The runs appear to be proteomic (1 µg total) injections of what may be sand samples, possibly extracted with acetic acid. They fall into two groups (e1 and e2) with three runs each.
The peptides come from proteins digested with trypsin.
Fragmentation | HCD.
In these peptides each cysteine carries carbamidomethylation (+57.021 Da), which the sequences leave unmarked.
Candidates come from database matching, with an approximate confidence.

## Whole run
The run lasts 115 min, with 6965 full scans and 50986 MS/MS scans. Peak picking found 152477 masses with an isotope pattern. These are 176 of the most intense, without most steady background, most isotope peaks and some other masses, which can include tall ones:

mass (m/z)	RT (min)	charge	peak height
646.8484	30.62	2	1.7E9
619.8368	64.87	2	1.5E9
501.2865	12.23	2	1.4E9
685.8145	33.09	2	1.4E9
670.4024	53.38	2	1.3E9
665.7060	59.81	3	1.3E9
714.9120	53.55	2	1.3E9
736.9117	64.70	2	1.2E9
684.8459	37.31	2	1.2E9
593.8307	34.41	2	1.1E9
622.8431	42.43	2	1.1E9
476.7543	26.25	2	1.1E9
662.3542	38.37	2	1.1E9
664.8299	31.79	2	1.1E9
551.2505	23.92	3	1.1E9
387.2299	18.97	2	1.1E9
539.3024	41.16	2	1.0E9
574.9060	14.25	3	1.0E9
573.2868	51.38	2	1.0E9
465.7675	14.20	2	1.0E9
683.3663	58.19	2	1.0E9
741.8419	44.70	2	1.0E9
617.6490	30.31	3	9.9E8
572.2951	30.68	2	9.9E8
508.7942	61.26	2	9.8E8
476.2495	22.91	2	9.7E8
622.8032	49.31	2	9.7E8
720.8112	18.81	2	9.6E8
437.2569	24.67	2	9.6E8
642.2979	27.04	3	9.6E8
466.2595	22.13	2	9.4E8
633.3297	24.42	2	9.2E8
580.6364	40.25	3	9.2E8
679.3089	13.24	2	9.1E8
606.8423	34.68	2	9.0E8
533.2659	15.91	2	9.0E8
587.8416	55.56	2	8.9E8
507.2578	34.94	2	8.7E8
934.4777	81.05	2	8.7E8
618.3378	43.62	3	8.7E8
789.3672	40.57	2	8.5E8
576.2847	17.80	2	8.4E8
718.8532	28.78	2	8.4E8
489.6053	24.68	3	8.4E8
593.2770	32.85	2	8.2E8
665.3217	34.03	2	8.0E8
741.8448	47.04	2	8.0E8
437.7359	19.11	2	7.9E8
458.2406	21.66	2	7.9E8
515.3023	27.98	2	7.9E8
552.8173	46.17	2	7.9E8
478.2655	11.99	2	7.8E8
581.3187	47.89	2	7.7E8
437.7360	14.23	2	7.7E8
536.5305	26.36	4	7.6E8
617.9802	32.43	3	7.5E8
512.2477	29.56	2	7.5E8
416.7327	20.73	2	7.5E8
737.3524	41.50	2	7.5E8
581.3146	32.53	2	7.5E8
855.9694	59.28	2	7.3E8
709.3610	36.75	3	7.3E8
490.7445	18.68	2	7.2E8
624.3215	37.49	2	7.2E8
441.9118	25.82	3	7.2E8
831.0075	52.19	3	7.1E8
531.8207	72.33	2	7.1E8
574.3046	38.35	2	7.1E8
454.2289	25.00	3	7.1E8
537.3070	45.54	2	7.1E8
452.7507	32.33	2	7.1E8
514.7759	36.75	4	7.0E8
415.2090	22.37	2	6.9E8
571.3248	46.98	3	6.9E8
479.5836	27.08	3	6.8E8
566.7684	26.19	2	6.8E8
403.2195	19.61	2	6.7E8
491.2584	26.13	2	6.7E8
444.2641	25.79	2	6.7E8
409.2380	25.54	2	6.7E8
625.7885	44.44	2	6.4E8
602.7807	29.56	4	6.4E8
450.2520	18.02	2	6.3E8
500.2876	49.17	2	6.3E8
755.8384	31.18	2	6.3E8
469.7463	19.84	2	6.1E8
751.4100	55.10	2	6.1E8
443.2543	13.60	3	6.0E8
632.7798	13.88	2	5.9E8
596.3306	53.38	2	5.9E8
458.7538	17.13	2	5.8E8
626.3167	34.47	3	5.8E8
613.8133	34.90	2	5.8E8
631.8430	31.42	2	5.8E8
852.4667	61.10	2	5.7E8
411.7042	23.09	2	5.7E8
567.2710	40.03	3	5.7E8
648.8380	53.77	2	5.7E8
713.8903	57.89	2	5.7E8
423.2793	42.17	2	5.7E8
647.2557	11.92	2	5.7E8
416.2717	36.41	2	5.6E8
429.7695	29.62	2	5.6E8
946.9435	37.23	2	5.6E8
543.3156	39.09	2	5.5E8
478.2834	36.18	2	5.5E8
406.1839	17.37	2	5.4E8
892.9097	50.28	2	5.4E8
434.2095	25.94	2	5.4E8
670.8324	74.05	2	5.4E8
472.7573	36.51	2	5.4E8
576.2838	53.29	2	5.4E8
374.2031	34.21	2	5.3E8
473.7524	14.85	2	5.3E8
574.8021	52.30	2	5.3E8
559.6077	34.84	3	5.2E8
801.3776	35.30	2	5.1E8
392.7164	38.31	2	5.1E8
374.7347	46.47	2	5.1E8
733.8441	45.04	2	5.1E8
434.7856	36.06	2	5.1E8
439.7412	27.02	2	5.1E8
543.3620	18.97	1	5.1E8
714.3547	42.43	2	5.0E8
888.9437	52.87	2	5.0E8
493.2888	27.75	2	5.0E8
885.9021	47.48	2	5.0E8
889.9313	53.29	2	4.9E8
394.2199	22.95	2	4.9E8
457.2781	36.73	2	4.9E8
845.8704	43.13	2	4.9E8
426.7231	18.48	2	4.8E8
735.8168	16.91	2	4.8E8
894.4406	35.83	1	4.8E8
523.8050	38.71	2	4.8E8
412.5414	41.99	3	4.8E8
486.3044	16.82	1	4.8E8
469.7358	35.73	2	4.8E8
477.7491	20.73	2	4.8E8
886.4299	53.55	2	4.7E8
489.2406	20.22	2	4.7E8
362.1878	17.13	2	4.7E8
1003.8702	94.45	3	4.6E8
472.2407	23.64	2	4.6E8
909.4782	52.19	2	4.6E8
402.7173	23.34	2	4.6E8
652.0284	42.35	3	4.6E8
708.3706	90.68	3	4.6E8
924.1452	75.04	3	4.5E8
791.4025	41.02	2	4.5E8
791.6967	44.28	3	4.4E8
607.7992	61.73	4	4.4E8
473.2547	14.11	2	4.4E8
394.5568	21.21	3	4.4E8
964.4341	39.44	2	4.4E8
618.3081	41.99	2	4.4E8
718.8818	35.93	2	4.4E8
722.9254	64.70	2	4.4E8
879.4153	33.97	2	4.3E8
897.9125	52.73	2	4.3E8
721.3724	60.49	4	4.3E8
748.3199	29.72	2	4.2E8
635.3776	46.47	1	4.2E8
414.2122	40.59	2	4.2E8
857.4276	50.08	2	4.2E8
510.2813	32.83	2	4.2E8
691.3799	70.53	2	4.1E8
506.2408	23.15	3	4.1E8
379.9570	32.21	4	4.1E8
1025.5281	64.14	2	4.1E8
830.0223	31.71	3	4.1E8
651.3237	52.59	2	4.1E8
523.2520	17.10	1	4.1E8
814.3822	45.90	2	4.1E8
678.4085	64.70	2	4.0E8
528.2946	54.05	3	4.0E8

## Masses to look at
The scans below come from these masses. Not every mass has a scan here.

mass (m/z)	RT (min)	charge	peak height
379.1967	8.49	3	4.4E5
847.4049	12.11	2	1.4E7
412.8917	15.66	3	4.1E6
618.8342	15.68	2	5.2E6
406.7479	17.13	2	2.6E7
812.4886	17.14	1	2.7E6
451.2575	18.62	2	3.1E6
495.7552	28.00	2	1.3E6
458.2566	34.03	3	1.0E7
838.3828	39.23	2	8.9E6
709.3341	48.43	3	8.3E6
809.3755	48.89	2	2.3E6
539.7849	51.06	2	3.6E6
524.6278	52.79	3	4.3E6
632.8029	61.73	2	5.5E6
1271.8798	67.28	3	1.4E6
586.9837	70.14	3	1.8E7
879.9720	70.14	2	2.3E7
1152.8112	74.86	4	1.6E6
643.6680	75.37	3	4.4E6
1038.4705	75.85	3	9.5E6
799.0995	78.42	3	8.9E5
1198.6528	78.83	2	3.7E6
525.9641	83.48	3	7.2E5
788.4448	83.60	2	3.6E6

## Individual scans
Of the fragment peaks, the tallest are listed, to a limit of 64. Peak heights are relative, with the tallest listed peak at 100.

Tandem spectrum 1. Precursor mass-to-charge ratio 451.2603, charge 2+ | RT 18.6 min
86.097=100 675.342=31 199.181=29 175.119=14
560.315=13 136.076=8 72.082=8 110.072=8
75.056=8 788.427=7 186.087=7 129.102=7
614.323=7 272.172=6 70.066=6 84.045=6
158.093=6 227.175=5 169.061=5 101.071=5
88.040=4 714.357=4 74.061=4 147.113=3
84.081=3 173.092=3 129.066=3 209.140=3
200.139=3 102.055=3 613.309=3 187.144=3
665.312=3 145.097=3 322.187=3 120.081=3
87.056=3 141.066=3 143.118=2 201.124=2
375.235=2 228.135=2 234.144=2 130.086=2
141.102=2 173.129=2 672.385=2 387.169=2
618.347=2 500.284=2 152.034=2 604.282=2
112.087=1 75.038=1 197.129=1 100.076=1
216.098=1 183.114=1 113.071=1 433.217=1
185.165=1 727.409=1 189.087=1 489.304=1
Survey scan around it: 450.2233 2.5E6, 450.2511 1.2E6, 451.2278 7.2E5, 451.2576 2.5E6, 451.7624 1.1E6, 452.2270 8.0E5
Fragment assignments: 175.119 y1, 375.235 y3, 560.315 y5, 675.342 y6, 788.427 y7, 227.175 b2, 158.093 y1-17, 199.181 a2, 173.129 internal TV-28, 183.114 internal TV-18, 186.087 internal GQ, 201.124 internal TV, 72.082 immonium V, 74.061 immonium T, 84.045 immonium Q-17, 86.097 immonium L/I, 88.040 immonium D, 101.071 immonium Q, 112.087 immonium R-17
Interpretation: LLDGQTVR
P(correct): 99%

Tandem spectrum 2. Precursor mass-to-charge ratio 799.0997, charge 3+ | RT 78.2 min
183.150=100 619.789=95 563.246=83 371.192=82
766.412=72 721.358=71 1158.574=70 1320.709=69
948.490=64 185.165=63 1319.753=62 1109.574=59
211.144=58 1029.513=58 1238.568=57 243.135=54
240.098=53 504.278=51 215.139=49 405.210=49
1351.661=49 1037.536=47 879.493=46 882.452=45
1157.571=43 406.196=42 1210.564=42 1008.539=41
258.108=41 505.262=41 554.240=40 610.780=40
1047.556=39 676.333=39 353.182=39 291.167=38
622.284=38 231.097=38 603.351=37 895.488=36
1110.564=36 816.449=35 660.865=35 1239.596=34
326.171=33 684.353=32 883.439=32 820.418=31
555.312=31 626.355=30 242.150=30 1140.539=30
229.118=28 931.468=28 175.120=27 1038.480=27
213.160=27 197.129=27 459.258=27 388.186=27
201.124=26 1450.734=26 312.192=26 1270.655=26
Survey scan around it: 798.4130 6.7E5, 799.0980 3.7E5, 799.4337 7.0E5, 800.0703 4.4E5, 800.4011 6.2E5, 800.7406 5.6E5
Fragment assignments: 291.167 y3, 405.210 y4, 504.278 y5, 603.351 y6, 766.412 y7, 879.493 y8, 1008.539 y9, 1109.574 y10, 243.135 b2, 371.192 b3, 555.312 b5, 626.355 b6, 388.186 y4-17, 353.182 b3-18, 895.488 b9-18, 215.139 a2, 312.192 internal PLT, 406.196 internal ELY
Interpretation: IEQLAASLSYPLTELYVVNGSK
P(correct): 99%

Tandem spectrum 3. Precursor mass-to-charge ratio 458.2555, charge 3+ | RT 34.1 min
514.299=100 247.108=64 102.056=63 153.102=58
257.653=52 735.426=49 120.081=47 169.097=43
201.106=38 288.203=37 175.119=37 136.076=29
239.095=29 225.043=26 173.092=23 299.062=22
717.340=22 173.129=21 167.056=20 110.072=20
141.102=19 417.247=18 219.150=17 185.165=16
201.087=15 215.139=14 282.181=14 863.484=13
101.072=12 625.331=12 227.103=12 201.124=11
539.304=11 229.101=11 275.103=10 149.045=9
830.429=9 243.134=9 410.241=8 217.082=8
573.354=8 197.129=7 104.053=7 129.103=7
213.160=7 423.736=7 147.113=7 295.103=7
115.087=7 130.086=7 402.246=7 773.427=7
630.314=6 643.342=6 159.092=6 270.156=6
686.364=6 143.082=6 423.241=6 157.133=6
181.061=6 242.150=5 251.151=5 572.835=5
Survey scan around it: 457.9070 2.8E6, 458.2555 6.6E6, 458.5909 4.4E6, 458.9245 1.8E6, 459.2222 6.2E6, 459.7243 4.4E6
Fragment assignments: 175.119 y1, 402.246 y3, 539.304 y4, 270.156 y4^2, 735.426 y6, 863.484 y7, 572.835 y10^2, 229.101 b2, 423.736 y7-17^2, 201.106 a2, 101.072 immonium Q, 104.053 immonium M, 110.072 immonium H
Interpretation: PMPAIQPVHINR
P(correct): 98%

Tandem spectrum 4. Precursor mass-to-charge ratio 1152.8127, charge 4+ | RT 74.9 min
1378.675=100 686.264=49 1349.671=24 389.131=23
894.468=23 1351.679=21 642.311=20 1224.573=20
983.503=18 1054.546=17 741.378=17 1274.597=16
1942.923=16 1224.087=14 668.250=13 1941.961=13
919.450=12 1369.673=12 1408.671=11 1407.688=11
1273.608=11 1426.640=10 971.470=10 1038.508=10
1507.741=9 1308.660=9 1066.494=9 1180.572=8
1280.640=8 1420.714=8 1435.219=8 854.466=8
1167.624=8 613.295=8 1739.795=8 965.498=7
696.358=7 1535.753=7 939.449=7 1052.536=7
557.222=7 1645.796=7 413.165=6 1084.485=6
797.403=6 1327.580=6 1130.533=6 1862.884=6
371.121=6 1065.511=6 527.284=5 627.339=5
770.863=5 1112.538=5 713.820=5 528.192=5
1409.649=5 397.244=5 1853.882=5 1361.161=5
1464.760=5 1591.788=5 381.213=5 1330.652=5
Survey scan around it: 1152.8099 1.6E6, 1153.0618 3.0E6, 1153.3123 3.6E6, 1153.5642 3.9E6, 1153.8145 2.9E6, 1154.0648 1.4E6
Fragment assignments: no ion series assigned
Interpretation: no reliable match

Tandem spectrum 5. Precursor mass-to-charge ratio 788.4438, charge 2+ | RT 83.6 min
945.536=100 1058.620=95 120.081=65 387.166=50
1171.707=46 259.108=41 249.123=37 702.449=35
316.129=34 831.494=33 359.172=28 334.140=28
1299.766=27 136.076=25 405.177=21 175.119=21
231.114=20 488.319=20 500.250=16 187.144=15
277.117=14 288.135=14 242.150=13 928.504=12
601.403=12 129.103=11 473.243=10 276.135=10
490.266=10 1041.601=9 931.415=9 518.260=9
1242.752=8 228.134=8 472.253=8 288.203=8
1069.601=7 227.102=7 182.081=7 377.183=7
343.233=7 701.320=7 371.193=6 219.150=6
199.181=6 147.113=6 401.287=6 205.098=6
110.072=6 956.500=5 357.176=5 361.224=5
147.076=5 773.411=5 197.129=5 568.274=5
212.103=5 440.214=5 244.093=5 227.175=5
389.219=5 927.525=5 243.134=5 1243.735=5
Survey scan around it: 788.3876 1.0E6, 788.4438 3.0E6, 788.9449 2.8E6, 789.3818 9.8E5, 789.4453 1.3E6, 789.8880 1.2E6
Fragment assignments: 175.119 y1, 288.203 y2, 401.287 y3, 488.319 y4, 601.403 y5, 702.449 y6, 831.494 y7, 945.536 y8, 1058.620 y9, 1171.707 y10, 1242.752 y11, 1299.766 y12, 277.117 b2, 334.140 b3, 405.177 b4, 518.260 b5, 927.525 y8-18, 928.504 y8-17, 1041.601 y9-17, 259.108 b2-18, 316.129 b3-18, 387.166 b4-18, 500.250 b5-18, 249.123 a2, 377.183 a4, 490.266 a5, 199.181 internal LL-28, 205.098 internal FG, 227.175 internal LL, 228.134 internal LN, 242.150 internal GAL, 244.093 internal NE, 276.135 internal FGA, 357.176 internal LNE, 389.219 internal FGAL, 120.081 immonium F
Interpretation: EFGALLNETISLIR
P(correct): 99%

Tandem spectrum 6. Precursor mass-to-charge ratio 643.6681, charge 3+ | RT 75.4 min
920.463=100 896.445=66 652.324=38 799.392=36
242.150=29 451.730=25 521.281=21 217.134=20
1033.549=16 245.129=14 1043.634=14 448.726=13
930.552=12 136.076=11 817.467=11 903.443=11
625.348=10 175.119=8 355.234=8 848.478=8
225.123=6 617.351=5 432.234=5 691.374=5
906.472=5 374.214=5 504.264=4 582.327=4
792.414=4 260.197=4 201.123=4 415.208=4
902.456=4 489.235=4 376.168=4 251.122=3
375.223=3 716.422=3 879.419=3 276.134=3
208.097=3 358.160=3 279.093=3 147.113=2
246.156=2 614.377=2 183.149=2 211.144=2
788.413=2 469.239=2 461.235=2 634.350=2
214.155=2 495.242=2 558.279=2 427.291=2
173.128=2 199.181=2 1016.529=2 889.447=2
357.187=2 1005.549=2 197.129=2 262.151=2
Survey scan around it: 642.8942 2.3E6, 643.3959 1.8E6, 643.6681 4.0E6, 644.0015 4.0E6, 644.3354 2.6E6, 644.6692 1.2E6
Fragment assignments: 175.119 y1, 246.156 y2, 374.214 y3, 521.281 y4, 652.324 y5, 799.392 y6, 896.445 y7, 448.726 y7^2, 276.134 b2, 432.234 b3, 920.463 b7, 1033.549 b8, 357.187 y3-17, 879.419 y7-17, 415.208 b3-17, 625.348 b5-17, 788.413 b6-17, 902.456 b7-18, 903.443 b7-17, 451.730 b7-18^2, 1016.529 b8-17, 1005.549 a8, 183.149 internal PL-28, 211.144 internal PL, 217.134 internal PF-28, 245.129 internal PF, 376.168 internal PFM, 489.235 internal PLYD, 136.076 immonium Y
Interpretation: QFRPLYDIPFMFQAR
P(correct): 99%
Probably co-isolated: LQIITVIEDLK, charge 2, m/z 642.89; its peaks: 147.113 y1, 242.150 b2, 260.197 y2, 355.234 b3, 375.223 y3, 504.264 y4, 617.351 y5, 716.422 y6, 817.467 y7, 930.552 y8, 1043.634 y9

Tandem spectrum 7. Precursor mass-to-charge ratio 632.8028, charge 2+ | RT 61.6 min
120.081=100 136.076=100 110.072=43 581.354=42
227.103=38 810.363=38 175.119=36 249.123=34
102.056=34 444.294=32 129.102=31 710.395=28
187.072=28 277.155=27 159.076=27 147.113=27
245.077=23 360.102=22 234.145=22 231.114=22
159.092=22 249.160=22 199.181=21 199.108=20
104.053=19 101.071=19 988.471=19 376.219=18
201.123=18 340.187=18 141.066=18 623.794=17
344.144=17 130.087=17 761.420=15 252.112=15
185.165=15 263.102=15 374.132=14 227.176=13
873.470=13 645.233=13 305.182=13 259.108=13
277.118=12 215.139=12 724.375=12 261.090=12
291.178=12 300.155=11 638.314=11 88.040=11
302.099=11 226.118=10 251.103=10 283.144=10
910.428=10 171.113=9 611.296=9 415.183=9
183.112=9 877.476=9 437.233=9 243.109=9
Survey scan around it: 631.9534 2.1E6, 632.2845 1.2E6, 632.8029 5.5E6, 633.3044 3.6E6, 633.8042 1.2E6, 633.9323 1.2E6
Fragment assignments: 175.119 y1, 444.294 y4, 581.354 y5, 291.178 y5^2, 710.395 y6, 873.470 y7, 437.233 y7^2, 277.118 b2, 259.108 b2-18, 374.132 b3-18, 102.056 a1, 249.123 a2, 623.794 precursor-18^2, 171.113 internal GL, 263.102 internal FD, 88.040 immonium D, 110.072 immonium H, 120.081 immonium F, 136.076 immonium Y
Interpretation: EFDYEHGLVR
P(correct): 99%

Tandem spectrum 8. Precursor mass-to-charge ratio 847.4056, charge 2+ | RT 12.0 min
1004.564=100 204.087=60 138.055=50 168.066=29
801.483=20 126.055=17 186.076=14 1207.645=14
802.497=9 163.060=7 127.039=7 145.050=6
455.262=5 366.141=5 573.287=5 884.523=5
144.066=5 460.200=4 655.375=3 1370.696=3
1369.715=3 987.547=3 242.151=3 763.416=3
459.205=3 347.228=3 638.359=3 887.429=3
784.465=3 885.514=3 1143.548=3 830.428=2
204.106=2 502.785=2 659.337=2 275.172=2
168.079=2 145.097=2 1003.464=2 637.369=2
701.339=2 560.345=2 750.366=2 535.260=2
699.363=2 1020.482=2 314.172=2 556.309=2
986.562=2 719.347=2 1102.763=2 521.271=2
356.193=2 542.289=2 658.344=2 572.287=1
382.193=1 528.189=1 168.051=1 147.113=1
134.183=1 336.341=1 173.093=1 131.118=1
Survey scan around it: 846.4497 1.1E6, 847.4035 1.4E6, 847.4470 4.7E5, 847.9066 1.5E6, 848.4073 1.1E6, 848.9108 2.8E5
Fragment assignments: 147.113 y1, 347.228 y3, 560.345 y5, 242.151 b2, 356.193 b3, 455.262 b4, 556.309 b5, 655.375 b6, 637.369 b6-18, 638.359 b6-17, 138.055 HexNAc fragment oxonium, 144.066 HexNAc fragment oxonium, 168.066 HexNAc-2H2O oxonium, 186.076 HexNAc-H2O oxonium, 204.087 HexNAc oxonium, 366.141 HexHexNAc oxonium, 502.785 Y1^2, 528.189 Hex2HexNAc oxonium, 801.483 Y0, 1004.564 Y1, 1207.645 Y2, 1369.715 Y3
Interpretation: LQN(HexNAc2Hex3)VTVK
P(correct): 90%

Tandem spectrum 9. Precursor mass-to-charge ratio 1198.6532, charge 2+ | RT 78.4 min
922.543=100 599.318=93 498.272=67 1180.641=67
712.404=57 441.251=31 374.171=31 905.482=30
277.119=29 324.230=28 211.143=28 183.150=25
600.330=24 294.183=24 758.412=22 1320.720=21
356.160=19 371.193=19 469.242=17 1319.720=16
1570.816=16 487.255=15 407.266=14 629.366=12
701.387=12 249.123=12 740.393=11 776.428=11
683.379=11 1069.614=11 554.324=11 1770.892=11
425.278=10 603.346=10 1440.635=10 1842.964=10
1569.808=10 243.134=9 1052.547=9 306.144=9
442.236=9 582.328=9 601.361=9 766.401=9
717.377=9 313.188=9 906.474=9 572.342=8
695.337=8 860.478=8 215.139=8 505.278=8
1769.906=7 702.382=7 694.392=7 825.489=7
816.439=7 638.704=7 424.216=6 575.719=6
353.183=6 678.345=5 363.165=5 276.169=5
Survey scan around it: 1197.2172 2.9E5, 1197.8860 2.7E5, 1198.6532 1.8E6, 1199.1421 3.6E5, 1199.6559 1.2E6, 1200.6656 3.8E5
Fragment assignments: 603.346 y6, 766.401 y7, 1319.720 y12, 1569.808 y14, 1769.906 y16, 243.134 b2, 371.193 b3, 487.255 y5-17, 353.183 b3-18, 215.139 a2, 1320.720 y12 iso1, 1570.816 y14 iso1
Interpretation: IEQLAASLSYPLTELYVVNGSK with an M+1 precursor
P(correct): 70%

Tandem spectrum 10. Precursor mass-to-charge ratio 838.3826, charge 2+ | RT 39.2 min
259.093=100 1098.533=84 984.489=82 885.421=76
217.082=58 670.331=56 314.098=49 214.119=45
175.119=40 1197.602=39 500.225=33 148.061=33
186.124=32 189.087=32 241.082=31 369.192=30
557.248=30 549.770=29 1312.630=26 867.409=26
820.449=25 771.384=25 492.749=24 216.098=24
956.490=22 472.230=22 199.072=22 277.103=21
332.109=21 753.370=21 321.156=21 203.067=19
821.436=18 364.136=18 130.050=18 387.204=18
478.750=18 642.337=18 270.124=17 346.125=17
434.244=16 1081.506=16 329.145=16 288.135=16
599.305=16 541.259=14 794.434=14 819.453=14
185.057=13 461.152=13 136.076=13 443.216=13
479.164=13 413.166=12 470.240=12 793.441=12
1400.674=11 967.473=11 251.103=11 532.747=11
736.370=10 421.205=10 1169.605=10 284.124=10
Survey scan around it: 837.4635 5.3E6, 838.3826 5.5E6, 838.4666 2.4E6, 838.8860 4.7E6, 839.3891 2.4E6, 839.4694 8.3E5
Fragment assignments: 148.061 y1, 277.103 y2, 364.136 y3, 479.164 y4, 216.098 b2, 500.225 b4, 557.248 b5, 670.331 b6, 771.384 b7, 885.421 b8, 443.216 b8^2, 984.489 b9, 492.749 b9^2, 1098.533 b10, 549.770 b10^2, 1197.602 b11, 599.305 b11^2, 1312.630 b12, 130.050 y1-18, 259.093 y2-18, 346.125 y3-18, 461.152 y4-18, 199.072 b2-17, 753.370 b7-18, 867.409 b8-18, 967.473 b9-17, 1081.506 b10-17, 541.259 b10-17^2, 472.230 a4, 642.337 a6, 956.490 a9, 1169.605 a11, 185.057 internal DS-18, 186.124 internal NV-28, 189.087 internal SE-28, 203.067 internal DS, 214.119 internal NV, 217.082 internal SE, 314.098 internal DSE-18, 329.145 internal NVD, 332.109 internal DSE
Interpretation: TNFHGLTNVNVDSEE
P(correct): 99%

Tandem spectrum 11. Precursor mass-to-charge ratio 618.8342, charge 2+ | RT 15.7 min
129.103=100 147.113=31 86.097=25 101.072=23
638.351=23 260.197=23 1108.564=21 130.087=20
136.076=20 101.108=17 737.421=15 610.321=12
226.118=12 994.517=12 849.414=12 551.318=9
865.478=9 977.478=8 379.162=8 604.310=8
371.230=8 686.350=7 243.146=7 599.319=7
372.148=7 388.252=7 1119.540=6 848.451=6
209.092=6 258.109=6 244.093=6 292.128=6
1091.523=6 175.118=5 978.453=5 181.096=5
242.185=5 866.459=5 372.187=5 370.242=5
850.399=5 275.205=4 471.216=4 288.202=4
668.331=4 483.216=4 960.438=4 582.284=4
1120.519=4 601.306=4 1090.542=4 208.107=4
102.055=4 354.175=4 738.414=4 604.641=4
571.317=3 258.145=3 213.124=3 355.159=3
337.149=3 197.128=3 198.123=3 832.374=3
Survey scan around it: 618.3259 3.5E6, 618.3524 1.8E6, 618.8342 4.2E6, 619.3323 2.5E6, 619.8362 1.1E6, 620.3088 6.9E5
Fragment assignments: 147.113 y1, 260.197 y2, 388.252 y3, 551.318 y4, 638.351 y5, 737.421 y6, 865.478 y7, 994.517 y8, 1108.564 y9, 243.146 b2, 372.187 b3, 599.319 b5, 686.350 b6, 849.414 b7, 977.478 b8, 1090.542 b9, 129.103 y1-18, 130.087 y1-17, 242.185 y2-18, 370.242 y3-18, 371.230 y3-17, 848.451 y7-17, 1091.523 y9-17, 226.118 b2-17, 354.175 b3-18, 355.159 b3-17, 483.216 b4-17, 582.284 b5-17, 668.331 b6-18, 832.374 b7-17, 960.438 b8-17, 101.108 a1, 571.317 a5, 610.321 precursor-17^2, 244.093 internal NE, 258.109 internal EQ, 292.128 internal YQ, 379.162 internal SYQ, 86.097 immonium L/I, 101.072 immonium Q, 102.055 immonium E, 136.076 immonium Y
Interpretation: KNEQVSYQLK
P(correct): 99%

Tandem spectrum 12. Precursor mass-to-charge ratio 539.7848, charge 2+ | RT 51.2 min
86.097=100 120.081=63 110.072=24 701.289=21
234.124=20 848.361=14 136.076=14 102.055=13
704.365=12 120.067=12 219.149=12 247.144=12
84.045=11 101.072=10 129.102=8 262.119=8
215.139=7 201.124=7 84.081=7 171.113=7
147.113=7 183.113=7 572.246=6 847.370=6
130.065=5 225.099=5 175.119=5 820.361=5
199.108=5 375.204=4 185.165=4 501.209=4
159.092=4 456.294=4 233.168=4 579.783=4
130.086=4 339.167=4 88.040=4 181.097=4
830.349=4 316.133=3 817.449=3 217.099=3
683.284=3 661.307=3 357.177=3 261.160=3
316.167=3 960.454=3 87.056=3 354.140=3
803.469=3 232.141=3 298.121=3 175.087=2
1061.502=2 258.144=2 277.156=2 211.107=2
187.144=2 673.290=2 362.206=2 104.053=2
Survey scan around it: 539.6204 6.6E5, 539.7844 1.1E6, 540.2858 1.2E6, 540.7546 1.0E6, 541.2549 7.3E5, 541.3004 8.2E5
Fragment assignments: 147.113 y1, 704.365 y6, 817.449 y7, 262.119 b2, 375.204 b3, 129.102 y1-18, 130.086 y1-17, 258.144 y2-18, 87.056 a1, 234.124 a2, 261.160 internal FL, 298.121 internal PSM-18, 316.133 internal PSM, 84.045 immonium E-18, 84.081 immonium K-17, 86.097 immonium L/I, 102.055 immonium E, 104.053 immonium M, 120.081 immonium F
Interpretation: NFLPSMLEK
P(correct): 90%
Probably co-isolated: VFIVPTLGEYHEGR, charge 3, m/z 539.62; its peaks: 175.119 y1, 232.141 y2, 247.144 b2, 661.307 y5, 847.370 y7, 960.454 y8, 1061.502 y9

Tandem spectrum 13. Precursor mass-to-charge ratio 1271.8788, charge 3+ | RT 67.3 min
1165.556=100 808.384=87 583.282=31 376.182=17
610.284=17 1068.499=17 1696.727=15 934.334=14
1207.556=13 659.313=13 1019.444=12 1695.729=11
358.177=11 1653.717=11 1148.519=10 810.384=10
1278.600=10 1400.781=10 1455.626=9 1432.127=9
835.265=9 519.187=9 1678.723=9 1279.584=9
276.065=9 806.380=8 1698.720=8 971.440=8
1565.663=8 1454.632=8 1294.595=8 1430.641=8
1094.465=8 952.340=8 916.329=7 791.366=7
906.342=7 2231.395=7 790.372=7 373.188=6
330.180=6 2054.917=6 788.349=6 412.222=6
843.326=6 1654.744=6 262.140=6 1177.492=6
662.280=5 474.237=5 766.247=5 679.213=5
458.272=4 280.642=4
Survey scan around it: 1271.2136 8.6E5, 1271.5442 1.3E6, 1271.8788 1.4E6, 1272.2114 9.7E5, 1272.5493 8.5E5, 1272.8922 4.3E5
Fragment assignments: 262.140 y2, 376.182 y3, 610.284 y5, 808.384 y7, 971.440 y8, 1068.499 y9, 1165.556 y10, 583.282 y10^2, 1294.595 y11, 1454.632 y12, 1653.717 y14, 2054.917 y17, 1430.641 y24^2, 519.187 b5, 679.213 b6, 766.247 b7, 952.340 b9, 358.177 y3-18, 790.372 y7-18, 791.366 y7-17, 1148.519 y10-17, 1565.663 y13-17, 1019.444 y17-17^2, 1695.729 y29-18^2, 835.265 b8-18, 934.334 b9-18, 276.065 internal CD, 373.188 internal PQF, 412.222 internal SVPQ, 474.237 internal PQFT, 659.313 internal PQFTGQ, 662.280 internal PTSFND, 1455.626 y12 iso1
Interpretation: SGVCDCSSVPQFTGQFCQLAQCEPPYPTSFNDK with an M+2 precursor
P(correct): 90%

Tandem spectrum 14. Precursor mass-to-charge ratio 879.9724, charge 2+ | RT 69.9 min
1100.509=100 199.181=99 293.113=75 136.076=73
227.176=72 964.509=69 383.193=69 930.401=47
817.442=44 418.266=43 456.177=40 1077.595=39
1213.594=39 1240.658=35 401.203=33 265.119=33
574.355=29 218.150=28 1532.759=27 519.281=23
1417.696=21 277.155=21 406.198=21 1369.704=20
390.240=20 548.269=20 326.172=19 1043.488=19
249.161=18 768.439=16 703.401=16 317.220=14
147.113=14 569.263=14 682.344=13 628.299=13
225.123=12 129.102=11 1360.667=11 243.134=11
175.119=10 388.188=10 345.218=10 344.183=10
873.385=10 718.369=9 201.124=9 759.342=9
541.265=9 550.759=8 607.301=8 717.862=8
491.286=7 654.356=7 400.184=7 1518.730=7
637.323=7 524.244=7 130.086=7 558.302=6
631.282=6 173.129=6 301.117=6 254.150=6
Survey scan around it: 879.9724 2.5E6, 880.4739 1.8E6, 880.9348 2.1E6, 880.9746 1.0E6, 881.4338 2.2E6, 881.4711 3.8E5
Fragment assignments: 147.113 y1, 218.150 y2, 317.220 y3, 418.266 y4, 574.355 y6, 703.401 y7, 817.442 y8, 964.509 y9, 1077.595 y10, 1240.658 y11, 1369.704 y12, 1532.759 y13, 227.176 b2, 390.240 b3, 519.281 b4, 682.344 b5, 129.102 y1-18, 130.086 y1-17, 201.124 y2-17, 199.181 a2, 491.286 a4, 249.161 internal IY-28, 265.119 internal YE-28, 277.155 internal IY, 293.113 internal YE, 301.117 internal NEG, 388.188 internal IYE-18, 400.184 internal NEGV, 406.198 internal IYE, 456.177 internal YEY, 569.263 internal IYEY, 136.076 immonium Y
Interpretation: LIYEYLFNEGVTVAK
P(correct): 99%

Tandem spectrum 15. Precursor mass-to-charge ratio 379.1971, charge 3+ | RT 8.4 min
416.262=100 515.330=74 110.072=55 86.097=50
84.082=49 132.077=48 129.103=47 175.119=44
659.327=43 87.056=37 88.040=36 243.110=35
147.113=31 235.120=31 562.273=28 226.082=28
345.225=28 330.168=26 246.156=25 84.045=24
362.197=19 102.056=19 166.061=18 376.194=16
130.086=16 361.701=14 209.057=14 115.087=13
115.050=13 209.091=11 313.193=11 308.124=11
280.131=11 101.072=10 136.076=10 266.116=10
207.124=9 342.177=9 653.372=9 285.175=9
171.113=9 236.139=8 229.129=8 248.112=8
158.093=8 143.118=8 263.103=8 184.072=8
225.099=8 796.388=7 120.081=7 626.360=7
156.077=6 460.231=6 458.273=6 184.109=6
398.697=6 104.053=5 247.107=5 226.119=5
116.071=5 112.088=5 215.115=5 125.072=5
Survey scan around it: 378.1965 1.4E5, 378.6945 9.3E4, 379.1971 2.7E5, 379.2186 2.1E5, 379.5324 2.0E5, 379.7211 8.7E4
Fragment assignments: 175.119 y1, 376.194 y3, 562.273 y4, 659.327 y5, 330.168 y5^2, 796.388 y6, 398.697 y6^2, 158.093 y1-17, 226.119 b2-17, 460.231 b4-17, 87.056 a1, 84.082 immonium K-17, 110.072 immonium H, 112.088 immonium R-17
Interpretation: NKPHPWNSR
P(correct): 99%

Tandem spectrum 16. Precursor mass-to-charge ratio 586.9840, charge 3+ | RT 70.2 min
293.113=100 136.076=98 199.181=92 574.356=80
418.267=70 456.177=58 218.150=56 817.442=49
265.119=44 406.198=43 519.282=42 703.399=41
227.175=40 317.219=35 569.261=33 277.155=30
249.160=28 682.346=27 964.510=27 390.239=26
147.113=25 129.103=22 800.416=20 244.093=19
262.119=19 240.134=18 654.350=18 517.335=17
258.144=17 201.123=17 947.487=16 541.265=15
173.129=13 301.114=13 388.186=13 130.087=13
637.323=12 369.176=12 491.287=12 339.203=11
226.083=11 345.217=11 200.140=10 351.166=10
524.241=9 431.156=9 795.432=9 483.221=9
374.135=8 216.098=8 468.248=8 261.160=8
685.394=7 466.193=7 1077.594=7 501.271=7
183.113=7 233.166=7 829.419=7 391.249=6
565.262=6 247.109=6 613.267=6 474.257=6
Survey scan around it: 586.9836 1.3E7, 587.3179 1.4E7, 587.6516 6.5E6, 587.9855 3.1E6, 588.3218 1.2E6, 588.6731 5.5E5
The same neutral mass as scan 14, in a different charge state and at about the same time. The peaks in common include scan 14's y2, y3, y4, y6, y7, y8, y9 and y10.
Fragment assignments: 147.113 y1, 218.150 y2, 317.219 y3, 418.267 y4, 517.335 y5, 574.356 y6, 703.399 y7, 817.442 y8, 964.510 y9, 1077.594 y10, 227.175 b2, 390.239 b3, 519.282 b4, 682.346 b5, 795.432 b6, 129.103 y1-18, 130.087 y1-17, 200.140 y2-18, 201.123 y2-17, 685.394 y7-18, 800.416 y8-17, 947.487 y9-17, 501.271 b4-18, 199.181 a2, 491.287 a4, 654.350 a5, 216.098 internal NE-28, 226.083 internal NE-18, 233.166 internal LF-28, 240.134 internal GVT-18, 244.093 internal NE, 249.160 internal IY-28, 258.144 internal GVT, 261.160 internal LF, 262.119 internal FN, 265.119 internal YE-28, 277.155 internal IY, 293.113 internal YE, 301.114 internal NEG, 388.186 internal IYE-18, 406.198 internal IYE, 456.177 internal YEY, 569.261 internal IYEY, 136.076 immonium Y
Interpretation: LIYEYLFNEGVTVAK
P(correct): 99%

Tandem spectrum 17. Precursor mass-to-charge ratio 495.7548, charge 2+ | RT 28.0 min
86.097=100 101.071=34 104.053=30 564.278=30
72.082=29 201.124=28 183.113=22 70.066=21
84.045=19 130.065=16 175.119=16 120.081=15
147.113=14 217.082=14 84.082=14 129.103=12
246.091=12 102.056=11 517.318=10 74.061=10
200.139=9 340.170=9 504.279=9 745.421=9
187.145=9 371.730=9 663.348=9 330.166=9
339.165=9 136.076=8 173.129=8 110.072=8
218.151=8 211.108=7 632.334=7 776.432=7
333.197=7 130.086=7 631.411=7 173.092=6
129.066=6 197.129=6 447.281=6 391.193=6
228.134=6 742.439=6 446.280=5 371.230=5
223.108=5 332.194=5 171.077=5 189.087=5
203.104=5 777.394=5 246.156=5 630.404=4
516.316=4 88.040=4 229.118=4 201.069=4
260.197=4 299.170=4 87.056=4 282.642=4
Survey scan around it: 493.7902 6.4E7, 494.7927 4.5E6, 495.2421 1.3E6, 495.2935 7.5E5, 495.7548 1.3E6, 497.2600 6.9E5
Fragment assignments: 175.119 y1, 391.193 y3, 504.279 y4, 632.334 y5, 745.421 y6, 246.091 b2, 330.166 internal ISE, 84.045 immonium E-18, 86.097 immonium L/I, 87.056 immonium N, 101.071 immonium Q, 102.056 immonium E, 104.053 immonium M
Interpretation: MNLQISER
P(correct): 99%

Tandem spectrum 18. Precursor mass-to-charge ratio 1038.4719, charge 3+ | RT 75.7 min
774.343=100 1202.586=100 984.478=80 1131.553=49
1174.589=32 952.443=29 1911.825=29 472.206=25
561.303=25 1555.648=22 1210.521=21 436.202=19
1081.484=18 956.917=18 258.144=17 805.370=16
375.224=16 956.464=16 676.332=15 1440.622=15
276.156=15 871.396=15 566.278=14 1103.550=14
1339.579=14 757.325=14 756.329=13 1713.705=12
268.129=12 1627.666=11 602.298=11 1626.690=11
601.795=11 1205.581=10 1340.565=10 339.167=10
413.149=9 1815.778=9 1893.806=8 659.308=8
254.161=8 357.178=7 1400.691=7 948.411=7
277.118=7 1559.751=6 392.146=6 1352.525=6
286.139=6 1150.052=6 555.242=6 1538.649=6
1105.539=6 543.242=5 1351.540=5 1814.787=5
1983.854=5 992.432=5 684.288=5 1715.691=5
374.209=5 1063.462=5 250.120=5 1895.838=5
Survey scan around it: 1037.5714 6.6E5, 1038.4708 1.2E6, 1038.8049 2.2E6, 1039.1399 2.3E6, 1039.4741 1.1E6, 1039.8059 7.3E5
Fragment assignments: 276.156 y2, 375.224 y3, 561.303 y4, 676.332 y5, 805.370 y6, 952.443 y7, 1081.484 y8, 1210.521 y9, 1339.579 y10, 1440.622 y11, 1555.648 y12, 1626.690 y13, 1713.705 y14, 1814.787 y15, 1911.825 y16, 254.161 b2, 659.308 b5, 774.343 b6, 871.396 b7, 436.202 b7^2, 984.478 b8, 1131.553 b9, 566.278 b9^2, 1202.586 b10, 601.795 b10^2, 1400.691 b12, 258.144 y2-18, 1063.462 y8-18, 1893.806 y16-18, 756.329 b6-18, 757.325 b6-17, 1103.550 a9, 1174.589 a10, 268.129 internal PTS-18, 277.118 internal FE, 286.139 internal PTS, 357.178 internal APTS, 392.146 internal FED, 472.206 internal PTSAD, 602.298 b10^2 iso1, 1815.778 y15 iso1
Interpretation: RPFEEDPLFAPTSADTEEEFEDWVEK
P(correct): 99%

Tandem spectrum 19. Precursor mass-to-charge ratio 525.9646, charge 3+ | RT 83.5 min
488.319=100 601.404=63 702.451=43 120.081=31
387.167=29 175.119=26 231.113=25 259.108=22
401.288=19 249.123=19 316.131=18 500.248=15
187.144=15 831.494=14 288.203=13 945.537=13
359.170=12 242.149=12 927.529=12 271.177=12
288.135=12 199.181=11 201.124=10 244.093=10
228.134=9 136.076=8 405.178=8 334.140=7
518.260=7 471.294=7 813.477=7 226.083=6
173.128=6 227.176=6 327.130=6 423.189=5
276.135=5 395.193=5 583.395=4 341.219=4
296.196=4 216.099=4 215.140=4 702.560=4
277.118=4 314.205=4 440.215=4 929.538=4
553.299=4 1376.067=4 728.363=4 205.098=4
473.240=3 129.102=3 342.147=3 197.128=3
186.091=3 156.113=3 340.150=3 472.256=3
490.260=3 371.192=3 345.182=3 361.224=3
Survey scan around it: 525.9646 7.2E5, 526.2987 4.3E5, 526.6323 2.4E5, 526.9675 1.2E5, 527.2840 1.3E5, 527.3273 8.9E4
Same neutral mass as scan 5, in a different charge state and at about the same time. Shared peaks include scan 5's y1, y2, y3, y4, y5, y6, y7 and y8.
Fragment assignments: 175.119 y1, 288.203 y2, 401.288 y3, 488.319 y4, 601.404 y5, 702.451 y6, 831.494 y7, 945.537 y8, 277.118 b2, 334.140 b3, 405.178 b4, 518.260 b5, 271.177 y2-17, 471.294 y4-17, 583.395 y5-18, 813.477 y7-18, 927.529 y8-18, 259.108 b2-18, 316.131 b3-18, 387.167 b4-18, 500.248 b5-18, 728.363 b7-17, 249.123 a2, 173.128 internal IS-28, 187.144 internal TI-28, 197.128 internal TI-18, 199.181 internal LL-28, 201.124 internal IS, 205.098 internal FG, 215.140 internal TI, 216.099 internal NE-28, 226.083 internal NE-18, 227.176 internal LL, 228.134 internal LN, 242.149 internal GAL, 244.093 internal NE, 276.135 internal FGA, 296.196 internal ISL-18, 314.205 internal ISL, 341.219 internal LLN, 120.081 immonium F
Interpretation: EFGALLNETISLIR
P(correct): 99%

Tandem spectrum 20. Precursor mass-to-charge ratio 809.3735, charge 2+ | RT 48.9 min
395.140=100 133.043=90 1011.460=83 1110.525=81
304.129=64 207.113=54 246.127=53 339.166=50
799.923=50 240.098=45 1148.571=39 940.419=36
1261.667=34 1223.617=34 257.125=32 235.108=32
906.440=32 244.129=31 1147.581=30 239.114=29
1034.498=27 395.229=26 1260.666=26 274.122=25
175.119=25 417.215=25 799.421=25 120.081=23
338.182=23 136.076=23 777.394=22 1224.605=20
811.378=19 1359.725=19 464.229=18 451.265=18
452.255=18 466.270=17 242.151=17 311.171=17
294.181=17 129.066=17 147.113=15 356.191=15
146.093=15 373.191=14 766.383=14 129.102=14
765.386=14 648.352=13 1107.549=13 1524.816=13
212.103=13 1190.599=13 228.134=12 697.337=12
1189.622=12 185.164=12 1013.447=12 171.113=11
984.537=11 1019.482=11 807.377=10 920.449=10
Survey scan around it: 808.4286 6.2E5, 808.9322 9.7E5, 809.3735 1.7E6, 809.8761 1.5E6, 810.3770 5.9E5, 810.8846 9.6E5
Fragment assignments: 147.113 y1, 294.181 y2, 395.229 y3, 466.270 y4, 697.337 y6, 811.378 y7, 940.419 y8, 1011.460 y9, 1110.525 y10, 1223.617 y11, 235.108 b2, 395.140 b3, 807.377 b7, 129.102 y1-18, 207.113 a2, 244.129 internal AAT, 373.191 internal CIV, 120.081 immonium F, 133.043 immonium C(cam)
Interpretation: SFCIVAENCAATFK
P(correct): 99%
Probably co-isolated: QQVLLQEEALGTMR, charge 2, m/z 808.43; its peaks: 175.119 y1, 257.125 b2, 356.191 b3, 464.229 y4, 648.352 y6, 777.394 y7, 906.440 y8, 1034.498 y9, 1147.581 y10, 1260.666 y11

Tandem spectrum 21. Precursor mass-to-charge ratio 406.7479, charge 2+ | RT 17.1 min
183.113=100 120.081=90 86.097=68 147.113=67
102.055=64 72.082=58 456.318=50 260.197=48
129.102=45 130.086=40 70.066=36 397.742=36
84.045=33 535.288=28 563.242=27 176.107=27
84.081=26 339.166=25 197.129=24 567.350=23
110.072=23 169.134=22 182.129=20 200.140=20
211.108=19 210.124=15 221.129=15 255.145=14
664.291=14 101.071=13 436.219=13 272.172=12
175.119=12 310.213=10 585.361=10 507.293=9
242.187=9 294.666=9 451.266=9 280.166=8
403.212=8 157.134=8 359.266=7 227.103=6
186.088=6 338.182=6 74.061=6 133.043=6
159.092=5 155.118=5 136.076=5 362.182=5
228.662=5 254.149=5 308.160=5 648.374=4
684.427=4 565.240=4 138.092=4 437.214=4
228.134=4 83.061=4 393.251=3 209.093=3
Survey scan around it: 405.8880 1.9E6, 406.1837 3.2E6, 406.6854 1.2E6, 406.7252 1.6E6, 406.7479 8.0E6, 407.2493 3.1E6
Fragment assignments: 147.113 y1, 260.197 y2, 359.266 y3, 456.318 y4, 228.662 y4^2, 585.361 y5, 684.427 y6, 228.134 b2, 129.102 y1-18, 130.086 y1-17, 242.187 y2-18, 567.350 y5-18, 210.124 b2-18, 211.108 b2-17, 339.166 b3-18, 436.219 b4-18, 535.288 b5-18, 648.374 b6-18, 101.071 a1, 200.140 a2, 397.742 precursor-18^2, 169.134 internal PV-28, 197.129 internal PV, 209.093 internal EP-18, 227.103 internal EP, 310.213 internal PVL, 70.066 immonium P, 72.082 immonium V, 84.045 immonium E-18, 84.081 immonium K-17, 86.097 immonium L/I, 102.055 immonium E
Interpretation: QVEPVLK
P(correct): 99%

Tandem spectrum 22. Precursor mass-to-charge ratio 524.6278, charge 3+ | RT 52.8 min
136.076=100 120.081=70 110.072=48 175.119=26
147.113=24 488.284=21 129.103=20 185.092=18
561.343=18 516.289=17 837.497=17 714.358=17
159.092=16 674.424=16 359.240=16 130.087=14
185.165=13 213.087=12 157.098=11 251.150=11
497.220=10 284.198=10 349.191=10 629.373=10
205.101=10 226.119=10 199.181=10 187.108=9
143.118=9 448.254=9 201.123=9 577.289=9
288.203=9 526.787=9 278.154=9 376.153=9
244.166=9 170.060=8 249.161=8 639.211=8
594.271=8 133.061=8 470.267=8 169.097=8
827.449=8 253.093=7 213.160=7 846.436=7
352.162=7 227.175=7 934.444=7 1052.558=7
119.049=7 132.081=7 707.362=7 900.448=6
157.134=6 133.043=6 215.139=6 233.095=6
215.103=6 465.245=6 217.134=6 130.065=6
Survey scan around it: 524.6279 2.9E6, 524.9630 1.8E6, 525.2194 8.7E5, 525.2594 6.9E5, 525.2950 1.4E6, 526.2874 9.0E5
Fragment assignments: 175.119 y1, 516.289 y4, 629.373 y5, 215.103 b2, 352.162 b3, 465.245 b4, 187.108 a2, 110.072 immonium H
Interpretation: VDHLVIEHINVQR
P(correct): 80%

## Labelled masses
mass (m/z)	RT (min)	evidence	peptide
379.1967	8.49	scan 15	NKPHPWNSR
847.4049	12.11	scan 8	LQN(HexNAc2Hex3)VTVK
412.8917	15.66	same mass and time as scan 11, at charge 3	KNEQVSYQLK
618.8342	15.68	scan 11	KNEQVSYQLK
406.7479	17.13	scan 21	QVEPVLK
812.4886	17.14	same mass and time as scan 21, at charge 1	QVEPVLK
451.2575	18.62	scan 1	LLDGQTVR
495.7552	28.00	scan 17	MNLQISER
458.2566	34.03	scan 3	PMPAIQPVHINR
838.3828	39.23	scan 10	TNFHGLTNVNVDSEE
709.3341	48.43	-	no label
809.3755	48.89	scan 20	SFCIVAENCAATFK
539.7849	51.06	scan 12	NFLPSMLEK
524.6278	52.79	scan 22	VDHLVIEHINVQR (uncertain)
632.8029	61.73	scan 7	EFDYEHGLVR
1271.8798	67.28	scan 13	SGVCDCSSVPQFTGQFCQLAQCEPPYPTSFNDK with an M+2 precursor
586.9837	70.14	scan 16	LIYEYLFNEGVTVAK
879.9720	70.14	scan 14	LIYEYLFNEGVTVAK
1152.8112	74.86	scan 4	no label
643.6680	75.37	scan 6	QFRPLYDIPFMFQAR
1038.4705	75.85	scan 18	RPFEEDPLFAPTSADTEEEFEDWVEK
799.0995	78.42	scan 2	IEQLAASLSYPLTELYVVNGSK
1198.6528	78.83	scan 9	IEQLAASLSYPLTELYVVNGSK with an M+1 precursor (uncertain)
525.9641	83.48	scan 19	EFGALLNETISLIR
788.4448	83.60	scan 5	EFGALLNETISLIR